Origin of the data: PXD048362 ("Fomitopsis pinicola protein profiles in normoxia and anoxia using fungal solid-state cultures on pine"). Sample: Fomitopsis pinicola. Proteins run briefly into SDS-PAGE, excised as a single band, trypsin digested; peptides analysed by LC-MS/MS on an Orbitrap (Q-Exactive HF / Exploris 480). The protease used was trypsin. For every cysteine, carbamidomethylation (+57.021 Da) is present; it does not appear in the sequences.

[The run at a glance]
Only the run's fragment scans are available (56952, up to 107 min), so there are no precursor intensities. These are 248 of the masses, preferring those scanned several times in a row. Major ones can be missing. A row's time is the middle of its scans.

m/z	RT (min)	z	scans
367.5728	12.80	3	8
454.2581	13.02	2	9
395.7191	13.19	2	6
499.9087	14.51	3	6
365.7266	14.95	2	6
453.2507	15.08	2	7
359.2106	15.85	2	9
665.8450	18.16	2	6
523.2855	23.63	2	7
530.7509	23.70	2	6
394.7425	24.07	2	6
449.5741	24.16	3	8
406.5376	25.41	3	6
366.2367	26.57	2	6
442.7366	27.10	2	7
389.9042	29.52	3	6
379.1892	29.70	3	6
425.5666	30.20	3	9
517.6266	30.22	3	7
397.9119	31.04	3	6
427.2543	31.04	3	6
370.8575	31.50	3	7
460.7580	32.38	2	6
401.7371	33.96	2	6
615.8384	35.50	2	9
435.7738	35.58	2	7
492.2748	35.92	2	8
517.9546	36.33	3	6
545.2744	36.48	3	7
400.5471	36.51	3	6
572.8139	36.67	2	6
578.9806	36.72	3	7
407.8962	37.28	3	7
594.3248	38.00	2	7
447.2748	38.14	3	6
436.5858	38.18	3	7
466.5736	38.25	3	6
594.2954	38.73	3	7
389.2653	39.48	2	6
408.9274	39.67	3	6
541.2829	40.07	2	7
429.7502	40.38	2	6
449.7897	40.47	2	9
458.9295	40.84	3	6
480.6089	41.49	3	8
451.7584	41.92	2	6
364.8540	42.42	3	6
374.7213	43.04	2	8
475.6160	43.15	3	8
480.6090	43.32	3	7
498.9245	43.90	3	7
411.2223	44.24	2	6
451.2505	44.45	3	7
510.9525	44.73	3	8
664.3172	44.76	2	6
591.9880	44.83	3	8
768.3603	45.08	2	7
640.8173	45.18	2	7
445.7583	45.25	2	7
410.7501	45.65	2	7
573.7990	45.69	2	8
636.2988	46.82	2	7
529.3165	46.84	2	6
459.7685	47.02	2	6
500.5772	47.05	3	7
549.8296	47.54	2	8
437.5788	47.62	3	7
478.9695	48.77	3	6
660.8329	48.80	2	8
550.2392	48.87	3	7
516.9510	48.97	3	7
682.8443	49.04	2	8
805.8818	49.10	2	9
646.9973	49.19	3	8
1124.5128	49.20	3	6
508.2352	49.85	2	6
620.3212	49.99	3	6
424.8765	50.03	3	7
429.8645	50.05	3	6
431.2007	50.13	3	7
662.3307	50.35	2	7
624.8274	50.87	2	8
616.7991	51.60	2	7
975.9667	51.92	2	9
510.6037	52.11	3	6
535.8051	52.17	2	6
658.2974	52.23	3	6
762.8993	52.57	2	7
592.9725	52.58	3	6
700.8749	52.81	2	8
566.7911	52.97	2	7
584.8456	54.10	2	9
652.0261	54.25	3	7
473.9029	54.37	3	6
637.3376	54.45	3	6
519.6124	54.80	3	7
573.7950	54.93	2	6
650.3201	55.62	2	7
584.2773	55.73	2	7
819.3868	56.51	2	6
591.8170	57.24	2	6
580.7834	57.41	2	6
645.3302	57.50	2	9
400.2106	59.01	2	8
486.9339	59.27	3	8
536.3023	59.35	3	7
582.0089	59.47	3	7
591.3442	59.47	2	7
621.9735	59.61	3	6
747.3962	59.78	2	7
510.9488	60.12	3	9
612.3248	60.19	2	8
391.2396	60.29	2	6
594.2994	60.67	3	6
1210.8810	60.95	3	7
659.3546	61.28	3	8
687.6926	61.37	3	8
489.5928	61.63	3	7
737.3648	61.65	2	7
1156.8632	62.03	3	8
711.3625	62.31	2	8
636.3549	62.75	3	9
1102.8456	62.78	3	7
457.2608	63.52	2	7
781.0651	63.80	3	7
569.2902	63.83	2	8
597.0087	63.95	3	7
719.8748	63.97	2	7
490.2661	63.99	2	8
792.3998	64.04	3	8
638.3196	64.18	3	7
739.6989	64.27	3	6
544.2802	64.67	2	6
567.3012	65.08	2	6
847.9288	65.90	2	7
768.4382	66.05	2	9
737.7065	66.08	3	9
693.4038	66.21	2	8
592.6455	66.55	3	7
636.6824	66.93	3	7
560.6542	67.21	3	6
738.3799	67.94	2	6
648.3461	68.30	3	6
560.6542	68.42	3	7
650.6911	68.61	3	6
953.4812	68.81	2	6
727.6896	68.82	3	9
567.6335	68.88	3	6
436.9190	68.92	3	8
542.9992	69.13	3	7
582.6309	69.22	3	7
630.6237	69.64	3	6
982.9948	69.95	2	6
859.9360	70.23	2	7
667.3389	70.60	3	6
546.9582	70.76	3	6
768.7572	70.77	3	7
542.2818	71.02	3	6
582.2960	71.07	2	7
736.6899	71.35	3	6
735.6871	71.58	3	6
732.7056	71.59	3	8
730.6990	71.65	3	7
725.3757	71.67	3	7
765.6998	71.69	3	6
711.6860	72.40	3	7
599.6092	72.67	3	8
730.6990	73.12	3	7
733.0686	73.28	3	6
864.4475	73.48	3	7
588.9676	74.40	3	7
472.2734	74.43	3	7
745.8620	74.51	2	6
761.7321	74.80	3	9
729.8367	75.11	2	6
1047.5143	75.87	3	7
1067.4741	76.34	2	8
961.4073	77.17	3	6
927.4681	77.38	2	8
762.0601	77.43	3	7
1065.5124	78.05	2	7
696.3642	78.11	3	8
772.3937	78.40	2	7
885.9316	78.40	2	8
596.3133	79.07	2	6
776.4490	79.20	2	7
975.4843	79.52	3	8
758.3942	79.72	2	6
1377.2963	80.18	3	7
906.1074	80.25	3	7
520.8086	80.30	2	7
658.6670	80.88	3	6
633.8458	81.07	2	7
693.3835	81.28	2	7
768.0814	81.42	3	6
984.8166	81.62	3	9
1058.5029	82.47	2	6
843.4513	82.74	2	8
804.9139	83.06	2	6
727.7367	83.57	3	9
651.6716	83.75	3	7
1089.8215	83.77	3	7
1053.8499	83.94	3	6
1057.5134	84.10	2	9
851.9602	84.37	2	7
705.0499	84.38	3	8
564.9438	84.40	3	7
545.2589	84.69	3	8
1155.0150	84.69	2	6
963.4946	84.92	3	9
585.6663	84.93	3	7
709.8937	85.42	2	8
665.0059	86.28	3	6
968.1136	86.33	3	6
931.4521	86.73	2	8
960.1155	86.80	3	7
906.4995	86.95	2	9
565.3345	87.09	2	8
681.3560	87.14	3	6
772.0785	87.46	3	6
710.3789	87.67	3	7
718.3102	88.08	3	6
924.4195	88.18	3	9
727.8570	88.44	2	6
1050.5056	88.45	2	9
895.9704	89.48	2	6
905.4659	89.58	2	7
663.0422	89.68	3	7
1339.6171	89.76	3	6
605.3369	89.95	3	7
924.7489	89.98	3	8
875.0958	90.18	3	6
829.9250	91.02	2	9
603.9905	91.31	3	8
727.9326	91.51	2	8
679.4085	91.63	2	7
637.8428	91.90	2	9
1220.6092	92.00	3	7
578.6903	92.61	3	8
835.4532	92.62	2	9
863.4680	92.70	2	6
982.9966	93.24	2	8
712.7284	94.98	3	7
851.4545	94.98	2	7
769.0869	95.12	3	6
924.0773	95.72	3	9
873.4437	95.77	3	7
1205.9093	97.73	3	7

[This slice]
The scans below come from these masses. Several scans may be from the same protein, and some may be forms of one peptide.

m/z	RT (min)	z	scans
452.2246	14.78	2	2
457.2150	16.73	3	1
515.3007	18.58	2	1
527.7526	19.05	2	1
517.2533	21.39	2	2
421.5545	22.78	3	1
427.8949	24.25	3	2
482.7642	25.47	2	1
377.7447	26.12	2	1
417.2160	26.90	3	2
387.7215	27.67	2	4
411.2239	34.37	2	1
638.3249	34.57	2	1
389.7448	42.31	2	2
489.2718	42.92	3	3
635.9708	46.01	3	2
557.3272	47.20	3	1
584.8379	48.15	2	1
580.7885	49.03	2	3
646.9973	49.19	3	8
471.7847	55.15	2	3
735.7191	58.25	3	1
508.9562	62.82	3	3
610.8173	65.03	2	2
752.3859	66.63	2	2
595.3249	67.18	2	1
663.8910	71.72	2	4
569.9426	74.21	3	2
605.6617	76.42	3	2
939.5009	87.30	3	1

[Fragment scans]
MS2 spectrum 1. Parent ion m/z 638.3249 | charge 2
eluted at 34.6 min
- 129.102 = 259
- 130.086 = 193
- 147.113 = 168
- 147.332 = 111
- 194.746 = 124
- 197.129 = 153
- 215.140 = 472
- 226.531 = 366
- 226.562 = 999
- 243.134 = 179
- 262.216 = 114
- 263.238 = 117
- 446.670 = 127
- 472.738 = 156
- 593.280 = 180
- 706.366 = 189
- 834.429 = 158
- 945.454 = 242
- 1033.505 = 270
Rank 1: ELAQQIESETK (very high, 99%)
Peak identities: 147.11 is y1; 593.28 is y5; 706.37 is y6; 834.43 is y7; 1033.51 is y9; 243.13 is b2; 129.10 is y1-H2O; 130.09 is y1-NH3; 945.45 is y8-NH3; 472.74 is y8-H2O 2+; 215.14 is a2

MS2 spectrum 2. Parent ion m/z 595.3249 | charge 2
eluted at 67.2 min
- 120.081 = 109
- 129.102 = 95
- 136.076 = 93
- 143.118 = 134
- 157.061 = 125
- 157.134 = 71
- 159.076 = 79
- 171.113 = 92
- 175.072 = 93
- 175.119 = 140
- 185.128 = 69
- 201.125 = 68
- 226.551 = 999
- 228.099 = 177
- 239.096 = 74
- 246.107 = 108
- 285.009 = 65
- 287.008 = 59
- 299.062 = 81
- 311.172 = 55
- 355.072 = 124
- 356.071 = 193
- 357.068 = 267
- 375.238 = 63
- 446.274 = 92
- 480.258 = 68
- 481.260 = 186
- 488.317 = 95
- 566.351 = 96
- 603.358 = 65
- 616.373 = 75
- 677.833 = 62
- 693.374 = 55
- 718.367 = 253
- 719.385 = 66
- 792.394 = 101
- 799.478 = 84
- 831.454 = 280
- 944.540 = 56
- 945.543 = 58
Rank 1: SSALLDDLVTR (very high, 99%)
Peak identities: 175.12 is y1; 375.24 is y3; 488.32 is y4; 718.37 is y6; 831.45 is y7; 944.54 is y8; 175.07 is b2; 246.11 is b3; 157.06 is b2-H2O; 228.10 is b3-H2O; 945.54 is y8 isotope

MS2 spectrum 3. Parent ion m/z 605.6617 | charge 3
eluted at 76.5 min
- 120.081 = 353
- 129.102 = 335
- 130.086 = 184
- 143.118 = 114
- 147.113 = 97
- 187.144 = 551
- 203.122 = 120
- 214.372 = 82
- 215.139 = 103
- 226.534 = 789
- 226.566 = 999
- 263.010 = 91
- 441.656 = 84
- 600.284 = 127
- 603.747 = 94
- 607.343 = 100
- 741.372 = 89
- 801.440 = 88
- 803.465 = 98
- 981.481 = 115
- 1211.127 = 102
Rank 1: no reliable match

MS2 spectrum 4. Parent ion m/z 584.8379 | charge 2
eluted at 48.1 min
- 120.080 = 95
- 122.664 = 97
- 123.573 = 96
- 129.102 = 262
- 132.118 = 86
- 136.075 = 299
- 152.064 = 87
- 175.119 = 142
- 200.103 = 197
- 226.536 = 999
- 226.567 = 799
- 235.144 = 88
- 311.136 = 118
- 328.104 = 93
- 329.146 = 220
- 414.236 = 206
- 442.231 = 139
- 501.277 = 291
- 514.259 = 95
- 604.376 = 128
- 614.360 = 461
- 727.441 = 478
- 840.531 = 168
Rank 1: AGAEIIIATPGR (very high, 99%)
Peak identities: 175.12 is y1; 501.28 is y5; 614.36 is y6; 727.44 is y7; 840.53 is y8; 200.10 is b3; 329.15 is b4; 442.23 is b5; 311.14 is b4-H2O; 414.24 is a5

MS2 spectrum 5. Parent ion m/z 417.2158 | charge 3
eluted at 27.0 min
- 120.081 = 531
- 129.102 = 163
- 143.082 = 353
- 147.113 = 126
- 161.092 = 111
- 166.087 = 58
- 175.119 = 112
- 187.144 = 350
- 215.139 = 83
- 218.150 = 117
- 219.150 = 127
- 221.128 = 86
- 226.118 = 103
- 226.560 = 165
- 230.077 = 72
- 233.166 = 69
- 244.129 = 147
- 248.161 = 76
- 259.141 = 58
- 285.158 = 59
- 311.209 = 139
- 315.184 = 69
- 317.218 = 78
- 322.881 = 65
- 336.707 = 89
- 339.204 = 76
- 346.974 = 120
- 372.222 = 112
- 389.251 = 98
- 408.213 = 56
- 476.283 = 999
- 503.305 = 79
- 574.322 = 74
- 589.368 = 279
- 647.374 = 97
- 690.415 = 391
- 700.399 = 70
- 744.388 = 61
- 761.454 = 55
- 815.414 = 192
Rank 1: STFVAHRPSTF (high, 90%)
Peak identities: 166.09 is y1; 744.39 is y6; 815.41 is y7; 408.21 is y7 2+; 161.09 is a2; 120.08 is F immonium
Probable second peptide in the scan: AATISLTR, charge 2, m/z 416.75; its peaks: 143.08 is b2; 175.12 is y1; 244.13 is b3; 389.25 is y3; 476.28 is y4; 589.37 is y5; 690.42 is y6; 761.45 is y7

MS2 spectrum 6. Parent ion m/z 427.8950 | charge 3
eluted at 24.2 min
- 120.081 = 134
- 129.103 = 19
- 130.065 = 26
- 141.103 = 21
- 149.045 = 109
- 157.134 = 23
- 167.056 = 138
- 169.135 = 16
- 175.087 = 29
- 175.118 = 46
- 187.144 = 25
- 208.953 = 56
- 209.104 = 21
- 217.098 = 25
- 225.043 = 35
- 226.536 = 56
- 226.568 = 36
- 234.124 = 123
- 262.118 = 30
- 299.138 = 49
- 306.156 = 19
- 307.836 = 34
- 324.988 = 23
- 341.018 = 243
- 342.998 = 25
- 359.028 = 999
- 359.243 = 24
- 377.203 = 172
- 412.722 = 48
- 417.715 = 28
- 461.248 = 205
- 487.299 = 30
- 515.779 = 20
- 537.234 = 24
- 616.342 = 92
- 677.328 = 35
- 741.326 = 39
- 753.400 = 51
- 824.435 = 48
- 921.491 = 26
Rank 1: NFVPAHEQIAR (very high, 99%)
Peak identities: 175.12 is y1; 359.24 is y3; 487.30 is y4; 616.34 is y5; 753.40 is y6; 377.20 is y6 2+; 824.44 is y7; 412.72 is y7 2+; 921.49 is y8; 461.25 is y8 2+; 307.84 is y8 3+; 262.12 is b2; 234.12 is a2; 306.16 is int(PAH); 120.08 is F immonium

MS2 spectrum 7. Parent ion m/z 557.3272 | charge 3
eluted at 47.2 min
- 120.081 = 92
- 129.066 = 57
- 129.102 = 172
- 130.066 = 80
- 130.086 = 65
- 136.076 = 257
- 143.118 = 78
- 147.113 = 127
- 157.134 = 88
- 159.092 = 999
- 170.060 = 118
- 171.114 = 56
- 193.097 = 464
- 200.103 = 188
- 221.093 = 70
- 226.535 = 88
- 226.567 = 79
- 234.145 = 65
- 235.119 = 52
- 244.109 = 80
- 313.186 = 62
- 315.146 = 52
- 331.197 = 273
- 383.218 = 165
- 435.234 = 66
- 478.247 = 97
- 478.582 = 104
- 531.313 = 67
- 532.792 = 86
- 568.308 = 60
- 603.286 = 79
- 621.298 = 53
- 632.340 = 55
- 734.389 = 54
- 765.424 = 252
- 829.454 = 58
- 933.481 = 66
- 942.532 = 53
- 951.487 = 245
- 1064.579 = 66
Rank 1: VAALQANPLNSAIASVK selected as M+3 (low, 55%); or something unlisted (low, 45%)
Peak identities: 147.11 is y1; 171.11 is b2; 765.42 is b8; 129.10 is y1-H2O; 130.09 is y1-NH3; 143.12 is a2

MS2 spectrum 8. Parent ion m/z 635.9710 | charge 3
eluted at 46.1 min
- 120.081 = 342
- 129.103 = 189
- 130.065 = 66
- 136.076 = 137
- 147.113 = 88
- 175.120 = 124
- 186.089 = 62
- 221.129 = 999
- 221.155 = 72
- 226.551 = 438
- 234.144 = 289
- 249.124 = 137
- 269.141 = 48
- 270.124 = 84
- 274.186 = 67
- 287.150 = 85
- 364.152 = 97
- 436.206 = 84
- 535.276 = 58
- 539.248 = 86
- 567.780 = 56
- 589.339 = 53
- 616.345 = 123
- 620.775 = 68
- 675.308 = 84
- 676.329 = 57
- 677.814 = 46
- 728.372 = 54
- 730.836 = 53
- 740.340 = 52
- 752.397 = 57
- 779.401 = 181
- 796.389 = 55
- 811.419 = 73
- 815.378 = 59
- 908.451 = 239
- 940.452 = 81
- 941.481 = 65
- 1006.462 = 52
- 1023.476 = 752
Rank 1: QWLESQGHEYIVSDSK (very high, 99%)
Peak identities: 147.11 is y1; 234.14 is y2; 436.21 is y4; 535.28 is y5; 811.42 is y7; 940.45 is y8; 567.78 is y10 2+; 675.31 is y12 2+; 796.39 is y14 2+; 129.10 is y1-H2O; 730.84 is y13-H2O 2+; 539.25 is b9-H2O 2+; 620.78 is b10-H2O 2+; 677.81 is b11-NH3 2+; 287.15 is a2; 136.08 is Y immonium
Probable second peptide in the scan: TFDEYNEVVR, charge 2, m/z 636.30; its peaks: 175.12 is y1; 249.12 is b2; 274.19 is y2; 364.15 is b3; 616.35 is y5; 779.40 is y6; 908.45 is y7; 1023.48 is y8

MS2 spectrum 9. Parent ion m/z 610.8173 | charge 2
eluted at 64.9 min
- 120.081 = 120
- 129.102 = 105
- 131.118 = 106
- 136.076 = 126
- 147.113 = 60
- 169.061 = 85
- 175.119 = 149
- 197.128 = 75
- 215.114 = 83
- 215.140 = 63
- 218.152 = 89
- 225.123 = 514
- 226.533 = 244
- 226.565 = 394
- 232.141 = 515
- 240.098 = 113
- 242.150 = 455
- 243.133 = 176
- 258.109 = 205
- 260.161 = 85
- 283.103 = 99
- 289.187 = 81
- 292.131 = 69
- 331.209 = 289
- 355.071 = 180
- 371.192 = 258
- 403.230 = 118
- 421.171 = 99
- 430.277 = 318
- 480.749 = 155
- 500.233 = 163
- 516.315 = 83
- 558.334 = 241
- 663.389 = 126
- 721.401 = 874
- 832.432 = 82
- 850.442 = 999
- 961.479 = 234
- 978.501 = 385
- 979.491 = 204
Rank 1: [Acetyl]-SLQEYQVVGR (very high, 99%)
Peak identities: 175.12 is y1; 232.14 is y2; 331.21 is y3; 430.28 is y4; 558.33 is y5; 721.40 is y6; 850.44 is y7; 978.50 is y8; 243.13 is b2; 371.19 is b3; 500.23 is b4; 215.11 is y2-NH3; 832.43 is y7-H2O; 961.48 is y8-NH3; 480.75 is y8-H2O 2+; 225.12 is b2-H2O; 215.14 is a2; 240.10 is int(QE-H2O); 242.15 is int(LQ); 258.11 is int(QE); 292.13 is int(YQ); 421.17 is int(QEY); 136.08 is Y immonium

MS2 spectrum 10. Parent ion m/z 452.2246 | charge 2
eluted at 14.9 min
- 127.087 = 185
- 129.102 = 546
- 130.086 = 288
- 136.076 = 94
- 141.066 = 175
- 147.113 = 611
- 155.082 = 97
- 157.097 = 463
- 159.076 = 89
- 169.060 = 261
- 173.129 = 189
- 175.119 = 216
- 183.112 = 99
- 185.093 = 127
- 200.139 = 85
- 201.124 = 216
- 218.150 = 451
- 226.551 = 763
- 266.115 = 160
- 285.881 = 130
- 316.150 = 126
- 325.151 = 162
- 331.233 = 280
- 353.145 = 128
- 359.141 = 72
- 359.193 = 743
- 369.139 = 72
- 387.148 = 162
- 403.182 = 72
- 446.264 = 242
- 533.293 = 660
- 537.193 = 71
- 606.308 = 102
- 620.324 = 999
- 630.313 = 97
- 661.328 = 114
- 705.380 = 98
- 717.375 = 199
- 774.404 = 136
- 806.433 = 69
Rank 1: EGPSSDLAK (very high, 99%)
Peak identities: 147.11 is y1; 218.15 is y2; 331.23 is y3; 446.26 is y4; 533.29 is y5; 620.32 is y6; 717.38 is y7; 359.19 is y7 2+; 774.40 is y8; 129.10 is y1-H2O; 130.09 is y1-NH3; 200.14 is y2-H2O; 201.12 is y2-NH3; 169.06 is b2-H2O; 266.12 is b3-H2O; 353.15 is b4-H2O; 159.08 is a2; 127.09 is int(GP-CO); 155.08 is int(GP); 157.10 is int(PS-CO); 185.09 is int(PS); 316.15 is int(SDL); 403.18 is int(SSDL)

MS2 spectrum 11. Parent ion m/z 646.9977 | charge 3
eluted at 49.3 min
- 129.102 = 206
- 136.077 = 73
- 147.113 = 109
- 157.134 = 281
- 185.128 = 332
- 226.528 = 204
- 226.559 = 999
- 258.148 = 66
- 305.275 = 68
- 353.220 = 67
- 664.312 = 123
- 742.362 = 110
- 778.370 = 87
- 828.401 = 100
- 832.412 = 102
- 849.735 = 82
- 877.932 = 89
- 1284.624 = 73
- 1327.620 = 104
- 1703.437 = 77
Rank 1: IAVTAGVGSDHVDLDAAAEK (high, 90%)
Peak identities: 147.11 is y1; 832.41 is y8; 1327.62 is y13; 664.31 is y13 2+; 742.36 is y15 2+; 828.40 is y17 2+; 877.93 is y18 2+; 185.13 is b2; 129.10 is y1-H2O; 258.15 is y2-H2O; 157.13 is a2

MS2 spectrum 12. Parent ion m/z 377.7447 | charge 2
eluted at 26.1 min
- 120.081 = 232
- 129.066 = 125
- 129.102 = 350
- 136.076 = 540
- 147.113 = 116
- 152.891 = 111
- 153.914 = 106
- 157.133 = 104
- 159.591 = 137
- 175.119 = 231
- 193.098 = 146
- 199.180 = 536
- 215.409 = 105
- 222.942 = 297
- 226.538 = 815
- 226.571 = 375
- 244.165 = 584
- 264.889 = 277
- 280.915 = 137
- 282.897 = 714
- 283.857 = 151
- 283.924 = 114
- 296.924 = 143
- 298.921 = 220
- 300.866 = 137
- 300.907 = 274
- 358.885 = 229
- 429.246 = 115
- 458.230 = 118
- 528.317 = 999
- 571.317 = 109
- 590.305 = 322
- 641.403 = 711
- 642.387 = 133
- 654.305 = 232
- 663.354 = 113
Rank 1: LLVNAPK (very high, 98%)
Peak identities: 147.11 is y1; 244.17 is y2; 429.25 is y4; 528.32 is y5; 641.40 is y6; 129.10 is y1-H2O; 199.18 is a2

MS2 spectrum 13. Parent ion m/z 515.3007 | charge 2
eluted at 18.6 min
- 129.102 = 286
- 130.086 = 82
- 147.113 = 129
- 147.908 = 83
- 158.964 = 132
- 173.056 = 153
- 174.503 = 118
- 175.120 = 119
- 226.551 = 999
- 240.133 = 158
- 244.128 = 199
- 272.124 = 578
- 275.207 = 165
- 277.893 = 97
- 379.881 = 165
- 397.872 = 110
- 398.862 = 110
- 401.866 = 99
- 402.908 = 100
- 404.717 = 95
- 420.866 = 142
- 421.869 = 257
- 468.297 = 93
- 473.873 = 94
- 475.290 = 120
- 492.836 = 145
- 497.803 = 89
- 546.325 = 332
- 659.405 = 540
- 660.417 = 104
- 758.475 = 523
Rank 1: DGVVLAAEKK (very high, 99%)
Peak identities: 147.11 is y1; 275.21 is y2; 475.29 is y4; 546.33 is y5; 659.41 is y6; 758.48 is y7; 173.06 is b2; 272.12 is b3; 129.10 is y1-H2O; 130.09 is y1-NH3; 244.13 is a3

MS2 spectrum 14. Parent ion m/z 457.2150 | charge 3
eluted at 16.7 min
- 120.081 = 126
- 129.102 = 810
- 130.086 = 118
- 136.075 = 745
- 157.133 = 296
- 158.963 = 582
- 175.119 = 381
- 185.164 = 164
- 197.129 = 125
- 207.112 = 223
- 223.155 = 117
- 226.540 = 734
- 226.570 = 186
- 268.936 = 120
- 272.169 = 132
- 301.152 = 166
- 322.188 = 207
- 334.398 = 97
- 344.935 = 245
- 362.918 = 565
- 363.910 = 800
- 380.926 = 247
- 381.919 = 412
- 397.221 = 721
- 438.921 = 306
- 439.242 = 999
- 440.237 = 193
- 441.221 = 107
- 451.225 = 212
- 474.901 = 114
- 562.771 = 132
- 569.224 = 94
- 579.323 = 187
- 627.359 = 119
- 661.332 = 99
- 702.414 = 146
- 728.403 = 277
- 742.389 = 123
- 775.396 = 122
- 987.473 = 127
Rank 1: SGTHNMYKEFR (very high, 99%)
Peak identities: 175.12 is y1; 322.19 is y2; 451.23 is y3; 579.32 is y4; 742.39 is y5; 987.47 is y7; 562.77 is y8 2+; 120.08 is F immonium; 136.08 is Y immonium

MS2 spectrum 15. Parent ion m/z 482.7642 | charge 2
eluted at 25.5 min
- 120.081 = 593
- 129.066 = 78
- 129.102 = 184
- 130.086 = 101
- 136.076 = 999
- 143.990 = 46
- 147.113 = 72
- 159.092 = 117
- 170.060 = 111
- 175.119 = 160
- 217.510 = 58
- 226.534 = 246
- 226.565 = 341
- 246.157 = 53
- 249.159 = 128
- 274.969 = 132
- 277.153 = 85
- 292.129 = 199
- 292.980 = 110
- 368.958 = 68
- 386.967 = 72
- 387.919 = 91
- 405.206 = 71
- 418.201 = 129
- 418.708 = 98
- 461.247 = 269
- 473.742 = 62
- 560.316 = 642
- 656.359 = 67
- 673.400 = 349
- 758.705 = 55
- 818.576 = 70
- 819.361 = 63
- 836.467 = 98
Rank 1: GAYLVNTAR (very high, 99%)
Peak identities: 175.12 is y1; 246.16 is y2; 461.25 is y4; 560.32 is y5; 673.40 is y6; 836.47 is y7; 129.07 is b2; 292.13 is b3; 249.16 is int(YL-CO); 277.15 is int(YL); 136.08 is Y immonium

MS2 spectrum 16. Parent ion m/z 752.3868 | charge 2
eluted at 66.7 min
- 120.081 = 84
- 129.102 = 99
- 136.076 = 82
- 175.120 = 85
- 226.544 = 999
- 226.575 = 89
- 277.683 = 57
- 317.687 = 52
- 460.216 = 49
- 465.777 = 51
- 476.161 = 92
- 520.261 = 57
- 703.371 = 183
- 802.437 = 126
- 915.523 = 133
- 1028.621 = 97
Rank 1: TGDSDILVATDLAGR (high, 90%)
Peak identities: 175.12 is y1; 703.37 is y7; 802.44 is y8; 915.52 is y9; 1028.62 is y10; 476.16 is b5

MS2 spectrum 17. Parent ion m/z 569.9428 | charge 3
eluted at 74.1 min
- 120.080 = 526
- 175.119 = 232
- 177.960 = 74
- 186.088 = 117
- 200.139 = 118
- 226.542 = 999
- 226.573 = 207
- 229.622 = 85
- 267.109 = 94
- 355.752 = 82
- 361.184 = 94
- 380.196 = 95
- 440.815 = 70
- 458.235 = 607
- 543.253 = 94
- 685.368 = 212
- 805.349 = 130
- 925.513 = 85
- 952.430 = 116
Rank 1: EHLYFDFANLPADR (very high, 99%)
Peak identities: 175.12 is y1; 361.18 is y3; 458.24 is y4; 229.62 is y4 2+; 685.37 is y6; 267.11 is b2; 380.20 is b3; 543.25 is b4; 805.35 is b6; 952.43 is b7; 186.09 is int(AN); 120.08 is F immonium

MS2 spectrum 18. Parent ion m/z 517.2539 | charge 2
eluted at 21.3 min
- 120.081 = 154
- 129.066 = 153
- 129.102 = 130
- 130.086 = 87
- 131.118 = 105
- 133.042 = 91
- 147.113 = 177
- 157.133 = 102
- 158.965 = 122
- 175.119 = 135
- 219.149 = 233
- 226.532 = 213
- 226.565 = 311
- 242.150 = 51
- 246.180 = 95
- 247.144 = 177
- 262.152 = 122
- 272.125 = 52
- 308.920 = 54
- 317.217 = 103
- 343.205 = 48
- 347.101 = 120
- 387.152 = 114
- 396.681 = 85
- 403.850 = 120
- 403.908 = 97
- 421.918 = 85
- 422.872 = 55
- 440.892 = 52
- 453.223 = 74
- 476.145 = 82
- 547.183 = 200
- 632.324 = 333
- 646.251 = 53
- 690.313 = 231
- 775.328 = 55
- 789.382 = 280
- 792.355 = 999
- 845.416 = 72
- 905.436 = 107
Rank 1: GAICDAEAVK (very high, 99%)
Peak identities: 147.11 is y1; 246.18 is y2; 317.22 is y3; 632.32 is y6; 792.36 is y7; 396.68 is y7 2+; 905.44 is y8; 453.22 is y8 2+; 129.07 is b2; 242.15 is b3; 129.10 is y1-H2O; 130.09 is y1-NH3; 775.33 is y7-NH3; 272.13 is int(AEA); 347.10 is int(CDA); 387.15 is int(DAEA); 476.15 is int(CDAE); 133.04 is C(cam) immonium

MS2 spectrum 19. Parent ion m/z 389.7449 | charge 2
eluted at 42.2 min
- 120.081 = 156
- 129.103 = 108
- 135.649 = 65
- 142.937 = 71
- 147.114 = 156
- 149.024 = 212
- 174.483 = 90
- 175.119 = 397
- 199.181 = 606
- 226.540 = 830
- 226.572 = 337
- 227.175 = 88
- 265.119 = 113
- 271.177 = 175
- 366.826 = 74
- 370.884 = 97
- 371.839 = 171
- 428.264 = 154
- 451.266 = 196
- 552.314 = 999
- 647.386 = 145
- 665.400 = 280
Rank 1: ILYGGKK (low, 50%); or something unlisted (low, 50%)
Peak identities: 147.11 is y1; 552.31 is y5; 665.40 is y6; 227.18 is b2; 129.10 is y1-H2O; 199.18 is a2

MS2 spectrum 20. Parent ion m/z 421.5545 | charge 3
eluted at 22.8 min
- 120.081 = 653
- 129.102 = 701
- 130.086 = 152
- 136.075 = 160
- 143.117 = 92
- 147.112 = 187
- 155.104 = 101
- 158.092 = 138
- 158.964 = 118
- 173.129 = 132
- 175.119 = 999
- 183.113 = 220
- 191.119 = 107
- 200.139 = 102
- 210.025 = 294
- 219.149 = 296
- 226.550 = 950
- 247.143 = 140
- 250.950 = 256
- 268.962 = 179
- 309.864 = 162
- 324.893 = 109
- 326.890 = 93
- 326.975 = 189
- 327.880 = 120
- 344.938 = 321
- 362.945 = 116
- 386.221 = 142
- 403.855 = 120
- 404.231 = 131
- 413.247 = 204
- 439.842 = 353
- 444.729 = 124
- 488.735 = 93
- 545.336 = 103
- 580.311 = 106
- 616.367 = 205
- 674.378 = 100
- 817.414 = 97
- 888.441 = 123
Rank 1: GVFAAGDVQDKR (high, 90%)
Peak identities: 175.12 is y1; 817.41 is y7; 888.44 is y8; 444.73 is y8 2+; 158.09 is y1-NH3; 129.10 is a2; 120.08 is F immonium

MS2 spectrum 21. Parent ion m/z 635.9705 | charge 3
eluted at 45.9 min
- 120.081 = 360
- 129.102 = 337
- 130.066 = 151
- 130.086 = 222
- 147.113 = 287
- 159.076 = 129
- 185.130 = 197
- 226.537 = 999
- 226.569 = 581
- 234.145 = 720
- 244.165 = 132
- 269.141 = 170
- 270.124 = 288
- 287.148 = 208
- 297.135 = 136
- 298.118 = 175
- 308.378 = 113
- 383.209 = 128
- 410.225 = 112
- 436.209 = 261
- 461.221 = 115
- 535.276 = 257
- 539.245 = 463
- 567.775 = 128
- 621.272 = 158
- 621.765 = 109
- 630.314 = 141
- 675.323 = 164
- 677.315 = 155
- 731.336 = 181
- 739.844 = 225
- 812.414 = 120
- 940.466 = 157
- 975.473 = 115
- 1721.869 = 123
Same precursor as scan 8 and at about the same time. Recurring here: scan 8's y1, y2, y4, y5, y8, y10 2+ and y12 2+.
Rank 1: QWLESQGHEYIVSDSK (very high, 99%)
Peak identities: 147.11 is y1; 234.15 is y2; 436.21 is y4; 535.28 is y5; 940.47 is y8; 567.78 is y10 2+; 675.32 is y12 2+; 739.84 is y13 2+; 129.10 is y1-H2O; 130.09 is y1-NH3; 731.34 is y13-NH3 2+; 297.14 is b2-H2O; 298.12 is b2-NH3; 410.23 is b3-H2O; 539.25 is b9-H2O 2+; 621.27 is b10-NH3 2+; 677.32 is b11-H2O 2+; 287.15 is a2

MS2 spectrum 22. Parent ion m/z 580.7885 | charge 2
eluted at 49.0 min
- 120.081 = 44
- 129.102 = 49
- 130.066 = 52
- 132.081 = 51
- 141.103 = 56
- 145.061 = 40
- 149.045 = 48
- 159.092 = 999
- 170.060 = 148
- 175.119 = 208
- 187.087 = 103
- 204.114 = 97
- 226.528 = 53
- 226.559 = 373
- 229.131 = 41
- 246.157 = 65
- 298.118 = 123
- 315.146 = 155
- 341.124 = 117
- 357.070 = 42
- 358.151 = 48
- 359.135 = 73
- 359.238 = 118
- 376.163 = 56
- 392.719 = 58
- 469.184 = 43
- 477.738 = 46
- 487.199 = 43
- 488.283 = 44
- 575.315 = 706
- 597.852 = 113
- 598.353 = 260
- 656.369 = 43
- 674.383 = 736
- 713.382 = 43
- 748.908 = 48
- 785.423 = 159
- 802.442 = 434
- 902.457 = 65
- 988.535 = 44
Rank 1: GDWQVSEIAR (very high, 99%)
Peak identities: 175.12 is y1; 246.16 is y2; 359.24 is y3; 488.28 is y4; 575.32 is y5; 674.38 is y6; 802.44 is y7; 359.14 is b3; 229.13 is y2-NH3; 656.37 is y6-H2O; 785.42 is y7-NH3; 392.72 is y7-H2O 2+; 341.12 is b3-H2O; 469.18 is b4-H2O; 145.06 is a2; 315.15 is int(WQ); 159.09 is W immonium

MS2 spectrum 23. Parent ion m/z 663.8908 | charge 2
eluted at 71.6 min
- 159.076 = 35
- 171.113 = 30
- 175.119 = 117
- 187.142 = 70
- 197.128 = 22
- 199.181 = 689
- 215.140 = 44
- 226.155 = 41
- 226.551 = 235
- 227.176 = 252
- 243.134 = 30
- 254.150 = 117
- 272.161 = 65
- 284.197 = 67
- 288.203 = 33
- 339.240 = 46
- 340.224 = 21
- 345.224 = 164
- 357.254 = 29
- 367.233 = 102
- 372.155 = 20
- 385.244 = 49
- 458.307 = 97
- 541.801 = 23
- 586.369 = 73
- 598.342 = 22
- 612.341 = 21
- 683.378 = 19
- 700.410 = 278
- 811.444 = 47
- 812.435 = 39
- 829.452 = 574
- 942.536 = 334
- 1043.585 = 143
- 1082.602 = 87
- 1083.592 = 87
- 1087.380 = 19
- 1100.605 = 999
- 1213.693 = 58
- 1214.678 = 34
Rank 1: LLGTIENQLGLR (very high, 99%)
Peak identities: 175.12 is y1; 288.20 is y2; 345.22 is y3; 458.31 is y4; 586.37 is y5; 700.41 is y6; 829.45 is y7; 942.54 is y8; 1043.59 is y9; 1100.61 is y10; 1213.69 is y11; 227.18 is b2; 284.20 is b3; 385.24 is b4; 683.38 is y6-NH3; 811.44 is y7-H2O; 1082.60 is y10-H2O; 541.80 is y10-H2O 2+; 598.34 is y11-H2O 2+; 367.23 is b4-H2O; 199.18 is a2; 159.08 is int(GT); 171.11 is int(LG); 187.14 is int(TI-CO); 197.13 is int(TI-H2O); 215.14 is int(TI); 243.13 is int(IE); 254.15 is int(LGT-H2O); 272.16 is int(LGT)

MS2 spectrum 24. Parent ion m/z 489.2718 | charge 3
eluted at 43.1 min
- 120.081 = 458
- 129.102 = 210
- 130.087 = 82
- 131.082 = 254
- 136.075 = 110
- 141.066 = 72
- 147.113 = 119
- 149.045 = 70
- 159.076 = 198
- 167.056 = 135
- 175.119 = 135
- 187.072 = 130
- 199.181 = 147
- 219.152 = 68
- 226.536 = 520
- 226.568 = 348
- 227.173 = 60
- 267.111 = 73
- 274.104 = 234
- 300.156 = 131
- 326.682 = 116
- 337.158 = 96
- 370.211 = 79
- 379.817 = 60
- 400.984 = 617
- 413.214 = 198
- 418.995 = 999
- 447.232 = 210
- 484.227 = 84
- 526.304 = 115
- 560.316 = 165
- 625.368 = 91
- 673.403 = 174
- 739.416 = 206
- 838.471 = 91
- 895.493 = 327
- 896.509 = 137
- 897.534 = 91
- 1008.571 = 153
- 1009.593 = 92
Rank 1: ASGEIIGVNVIHEK (very high, 99%)
Peak identities: 147.11 is y1; 413.21 is y3; 526.30 is y4; 625.37 is y5; 739.42 is y6; 370.21 is y6 2+; 838.47 is y7; 895.49 is y8; 1008.57 is y9; 159.08 is b2; 129.10 is y1-H2O; 130.09 is y1-NH3; 141.07 is b2-H2O; 131.08 is a2; 274.10 is int(SGE); 300.16 is int(GEI)

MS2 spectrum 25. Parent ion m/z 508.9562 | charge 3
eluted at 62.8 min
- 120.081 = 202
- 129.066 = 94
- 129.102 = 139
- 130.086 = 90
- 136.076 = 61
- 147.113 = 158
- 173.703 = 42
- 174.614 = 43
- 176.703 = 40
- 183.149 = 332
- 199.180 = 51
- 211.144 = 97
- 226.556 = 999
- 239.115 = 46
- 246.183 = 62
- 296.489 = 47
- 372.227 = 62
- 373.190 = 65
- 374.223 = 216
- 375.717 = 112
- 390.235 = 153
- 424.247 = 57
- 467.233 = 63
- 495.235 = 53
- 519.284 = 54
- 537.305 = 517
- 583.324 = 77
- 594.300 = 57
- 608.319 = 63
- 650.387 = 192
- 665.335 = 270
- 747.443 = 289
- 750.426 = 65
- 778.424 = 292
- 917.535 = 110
Rank 1: AGQTHLGLPIFGSVK (very high, 99%)
Peak identities: 147.11 is y1; 246.18 is y2; 390.24 is y4; 537.31 is y5; 650.39 is y6; 747.44 is y7; 374.22 is y7 2+; 917.54 is y9; 129.07 is b2; 495.24 is b5; 608.32 is b6; 665.34 is b7; 778.42 is b8; 129.10 is y1-H2O; 130.09 is y1-NH3; 372.23 is y4-H2O; 519.28 is y5-H2O; 239.12 is b3-H2O; 467.23 is a5; 750.43 is a8; 183.15 is int(LP-CO); 211.14 is int(LP); 120.08 is F immonium

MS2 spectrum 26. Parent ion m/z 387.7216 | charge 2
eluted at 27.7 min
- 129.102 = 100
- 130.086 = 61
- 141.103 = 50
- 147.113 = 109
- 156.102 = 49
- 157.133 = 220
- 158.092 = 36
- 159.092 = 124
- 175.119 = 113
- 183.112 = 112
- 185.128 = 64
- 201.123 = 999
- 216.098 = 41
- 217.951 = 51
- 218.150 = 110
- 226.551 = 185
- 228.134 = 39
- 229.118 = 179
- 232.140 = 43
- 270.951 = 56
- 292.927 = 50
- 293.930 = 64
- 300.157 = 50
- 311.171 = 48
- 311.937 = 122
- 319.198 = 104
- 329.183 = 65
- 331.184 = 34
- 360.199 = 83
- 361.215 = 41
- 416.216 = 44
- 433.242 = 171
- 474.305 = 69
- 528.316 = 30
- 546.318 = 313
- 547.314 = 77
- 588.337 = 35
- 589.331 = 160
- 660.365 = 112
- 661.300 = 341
Rank 1: DLLNTAK (high, 90%)
Peak identities: 147.11 is y1; 218.15 is y2; 319.20 is y3; 433.24 is y4; 229.12 is b2; 129.10 is y1-H2O; 130.09 is y1-NH3; 416.22 is y4-NH3; 528.32 is y5-H2O; 201.12 is a2; 216.10 is int(NT); 228.13 is int(LN); 311.17 is int(LNT-H2O); 329.18 is int(LNT)

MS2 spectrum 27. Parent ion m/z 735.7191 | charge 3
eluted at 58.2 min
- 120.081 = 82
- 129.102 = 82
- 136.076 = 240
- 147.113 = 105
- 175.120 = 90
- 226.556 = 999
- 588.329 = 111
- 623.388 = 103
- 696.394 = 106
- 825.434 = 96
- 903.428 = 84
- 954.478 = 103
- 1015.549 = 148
Rank 1: NKPLAVIGGGDSAAEEATYLTK (low, 60%); or something unlisted (low, 40%)
Peak identities: 147.11 is y1; 696.39 is y6; 825.43 is y7; 954.48 is y8; 623.39 is b6; 129.10 is y1-H2O; 136.08 is Y immonium

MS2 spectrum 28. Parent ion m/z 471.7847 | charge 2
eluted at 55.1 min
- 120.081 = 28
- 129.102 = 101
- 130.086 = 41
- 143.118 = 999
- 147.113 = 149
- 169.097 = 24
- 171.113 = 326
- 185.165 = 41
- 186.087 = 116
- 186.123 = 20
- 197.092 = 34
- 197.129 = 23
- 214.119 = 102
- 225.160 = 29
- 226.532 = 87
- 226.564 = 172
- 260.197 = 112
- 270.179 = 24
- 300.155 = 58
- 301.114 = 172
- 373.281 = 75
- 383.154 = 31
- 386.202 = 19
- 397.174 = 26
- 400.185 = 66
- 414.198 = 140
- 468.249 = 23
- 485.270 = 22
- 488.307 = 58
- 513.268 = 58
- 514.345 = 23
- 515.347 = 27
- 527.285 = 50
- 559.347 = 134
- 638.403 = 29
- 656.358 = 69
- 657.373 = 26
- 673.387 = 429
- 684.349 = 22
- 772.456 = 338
Rank 1: GLVNADLLK (very high, 99%)
Peak identities: 147.11 is y1; 260.20 is y2; 373.28 is y3; 488.31 is y4; 559.35 is y5; 673.39 is y6; 772.46 is y7; 171.11 is b2; 270.18 is b3; 129.10 is y1-H2O; 130.09 is y1-NH3; 656.36 is y6-NH3; 143.12 is a2; 186.09 is int(NA); 186.12 is int(VN-CO); 214.12 is int(VN); 300.16 is int(ADL); 301.11 is int(NAD); 400.19 is int(VNAD); 414.20 is int(NADL)

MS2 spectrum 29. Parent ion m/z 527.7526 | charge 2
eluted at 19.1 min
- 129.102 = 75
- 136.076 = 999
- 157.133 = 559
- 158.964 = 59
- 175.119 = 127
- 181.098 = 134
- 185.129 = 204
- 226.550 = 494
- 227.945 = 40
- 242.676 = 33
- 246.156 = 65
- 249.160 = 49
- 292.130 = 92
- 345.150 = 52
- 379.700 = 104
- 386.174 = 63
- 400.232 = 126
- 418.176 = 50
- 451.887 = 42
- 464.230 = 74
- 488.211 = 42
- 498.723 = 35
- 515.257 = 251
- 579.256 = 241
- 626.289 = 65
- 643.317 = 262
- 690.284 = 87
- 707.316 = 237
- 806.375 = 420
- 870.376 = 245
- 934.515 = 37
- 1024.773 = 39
Rank 1: ALYQDM[Oxidation]AAR (very high, 99%)
Peak identities: 175.12 is y1; 246.16 is y2; 464.23 is y4; 579.26 is y5; 707.32 is y6; 870.38 is y7; 185.13 is b2; 400.23 is y4-CH4SO; 515.26 is y5-CH4SO; 643.32 is y6-CH4SO; 690.28 is y6-NH3; 806.38 is y7-CH4SO; 157.13 is a2; 292.13 is int(YQ); 136.08 is Y immonium

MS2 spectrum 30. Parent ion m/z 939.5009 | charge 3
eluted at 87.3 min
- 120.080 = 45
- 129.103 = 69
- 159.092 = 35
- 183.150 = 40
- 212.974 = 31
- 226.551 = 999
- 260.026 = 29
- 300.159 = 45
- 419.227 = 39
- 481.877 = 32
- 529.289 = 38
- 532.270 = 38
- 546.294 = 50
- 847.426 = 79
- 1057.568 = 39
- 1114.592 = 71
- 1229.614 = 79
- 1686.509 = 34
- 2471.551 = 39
Rank 1: LADFVVYKPNVDLLDGPISNTQEIR (high, 90%)
Peak identities: 847.43 is y7; 1057.57 is y9; 529.29 is y9 2+; 1114.59 is y10; 1229.61 is y11; 300.16 is b3; 546.29 is b5; 120.08 is F immonium

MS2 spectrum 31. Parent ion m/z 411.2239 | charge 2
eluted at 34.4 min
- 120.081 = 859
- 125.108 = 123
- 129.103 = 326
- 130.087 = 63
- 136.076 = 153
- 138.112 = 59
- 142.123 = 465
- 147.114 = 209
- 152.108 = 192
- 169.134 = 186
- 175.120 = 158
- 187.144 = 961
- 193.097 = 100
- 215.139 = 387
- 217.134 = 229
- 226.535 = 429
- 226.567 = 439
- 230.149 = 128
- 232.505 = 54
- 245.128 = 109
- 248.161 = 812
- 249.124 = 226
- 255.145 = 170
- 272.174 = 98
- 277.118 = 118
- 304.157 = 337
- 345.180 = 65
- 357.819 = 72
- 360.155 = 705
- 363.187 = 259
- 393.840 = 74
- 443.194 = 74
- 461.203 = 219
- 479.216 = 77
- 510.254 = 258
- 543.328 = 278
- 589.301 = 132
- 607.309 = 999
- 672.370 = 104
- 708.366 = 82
Rank 1: LTPFDTK (very high, 99%)
Peak identities: 147.11 is y1; 248.16 is y2; 363.19 is y3; 510.25 is y4; 607.31 is y5; 304.16 is y5 2+; 708.37 is y6; 215.14 is b2; 129.10 is y1-H2O; 130.09 is y1-NH3; 230.15 is y2-H2O; 345.18 is y3-H2O; 589.30 is y5-H2O; 187.14 is a2; 217.13 is int(PF-CO); 245.13 is int(PF); 360.16 is int(PFD); 461.20 is int(TPFD); 120.08 is F immonium

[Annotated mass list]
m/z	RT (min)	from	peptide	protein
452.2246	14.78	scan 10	EGPSSDLAK	Formate dehydrogenase (S8F027)
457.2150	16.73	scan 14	SGTHNMYKEFR	60S ribosomal protein L20 (S8DZB2)
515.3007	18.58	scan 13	DGVVLAAEKK	Proteasome subunit alpha type (S8EHG6)
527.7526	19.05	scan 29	ALYQDM[Oxidation]AAR	60S ribosomal protein L20 (S8DZB2)
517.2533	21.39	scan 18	GAICDAEAVK	Formate dehydrogenase (S8F027)
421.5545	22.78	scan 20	GVFAAGDVQDKR	thioredoxin-disulfide reductase (NADPH) (A0A165LB23)
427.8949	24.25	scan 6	NFVPAHEQIAR	Formate dehydrogenase (S8F027)
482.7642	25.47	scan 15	GAYLVNTAR	Formate dehydrogenase (S8F027)
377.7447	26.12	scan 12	LLVNAPK	Amidohydrolase-related domain-containing protein (S8FYT3)
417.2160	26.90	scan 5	STFVAHRPSTF	60S ribosomal protein L20 (S8DZB2)
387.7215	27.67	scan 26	DLLNTAK	Formate dehydrogenase (S8F027)
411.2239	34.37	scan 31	LTPFDTK	Formate dehydrogenase (S8F027)
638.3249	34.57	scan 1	ELAQQIESETK	RNA helicase (S8EM69)
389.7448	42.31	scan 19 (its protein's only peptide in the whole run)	ILYGGKK (only a guess)	Uncharacterized protein (A0A165UA29), if the peptide is right (rests on one peptide)
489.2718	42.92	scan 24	ASGEIIGVNVIHEK	60S ribosomal protein L20 (S8DZB2)
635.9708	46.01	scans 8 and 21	QWLESQGHEYIVSDSK	Formate dehydrogenase (S8F027)
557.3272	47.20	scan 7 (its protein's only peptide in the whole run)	VAALQANPLNSAIASVK selected as M+3 (uncertain)	Molybdopterin binding oxidoreductase (A0A165T7G0), if the peptide is right (rests on one peptide)
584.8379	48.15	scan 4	AGAEIIIATPGR	RNA helicase (S8EM69)
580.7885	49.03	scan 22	GDWQVSEIAR	Formate dehydrogenase (S8F027)
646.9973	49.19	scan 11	IAVTAGVGSDHVDLDAAAEK	Formate dehydrogenase (S8F027)
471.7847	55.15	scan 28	GLVNADLLK	Formate dehydrogenase (S8F027)
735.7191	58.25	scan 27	NKPLAVIGGGDSAAEEATYLTK (uncertain)	thioredoxin-disulfide reductase (NADPH) (A0A165LB23), if the peptide is right
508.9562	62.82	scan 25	AGQTHLGLPIFGSVK	Succinate--CoA ligase [ADP-forming] subunit alpha, mitochondrial (S8EL05)
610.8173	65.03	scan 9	[Acetyl]-SLQEYQVVGR	60S ribosomal protein L20 (S8DZB2)
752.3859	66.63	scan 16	TGDSDILVATDLAGR	RNA helicase (S8EM69)
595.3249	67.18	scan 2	SSALLDDLVTR	t-SNARE coiled-coil homology domain-containing protein (S8EPS3)
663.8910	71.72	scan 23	LLGTIENQLGLR	Formate dehydrogenase (S8F027)
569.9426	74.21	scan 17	EHLYFDFANLPADR	Formate dehydrogenase (S8F027)
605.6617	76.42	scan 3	unlabelled	-
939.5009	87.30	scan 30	LADFVVYKPNVDLLDGPISNTQEIR	Amidohydrolase-related domain-containing protein (S8FYT3)

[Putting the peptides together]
- Scans 1, 4 and 16: 3 peptides of RNA helicase (FOMPIDRAFT_1039355, S8EM69, Fomitopsis schrenkii). These scans cover residues 259-269, 297-308 and 492-506 of its 599 residues.
- Scans 5, 9, 14, 24 and 29: 5 peptides of 60S ribosomal protein L20 (FOMPIDRAFT_1025390, S8DZB2, Fomitopsis schrenkii). These scans cover residues 2-11, 53-66, 84-94, 104-112 and 160-170 of its 170 residues.
- Scans 6, 8, 10, 11, 15, 17, 18, 21, 22, 23, 26, 28 and 31: 12 peptides of Formate dehydrogenase (FOMPIDRAFT_1168917, S8F027, Fomitopsis schrenkii). These scans cover residues 20-56, 77-83, 87-106, 135-155, 181-201, 235-243 and 248-266 of its 358 residues.
- Scans 12 and 30: 2 peptides of Amidohydrolase-related domain-containing protein (FOMPIDRAFT_124868, S8FYT3, Fomitopsis schrenkii). These scans cover residues 630-636 and 1171-1195 of its 1227 residues.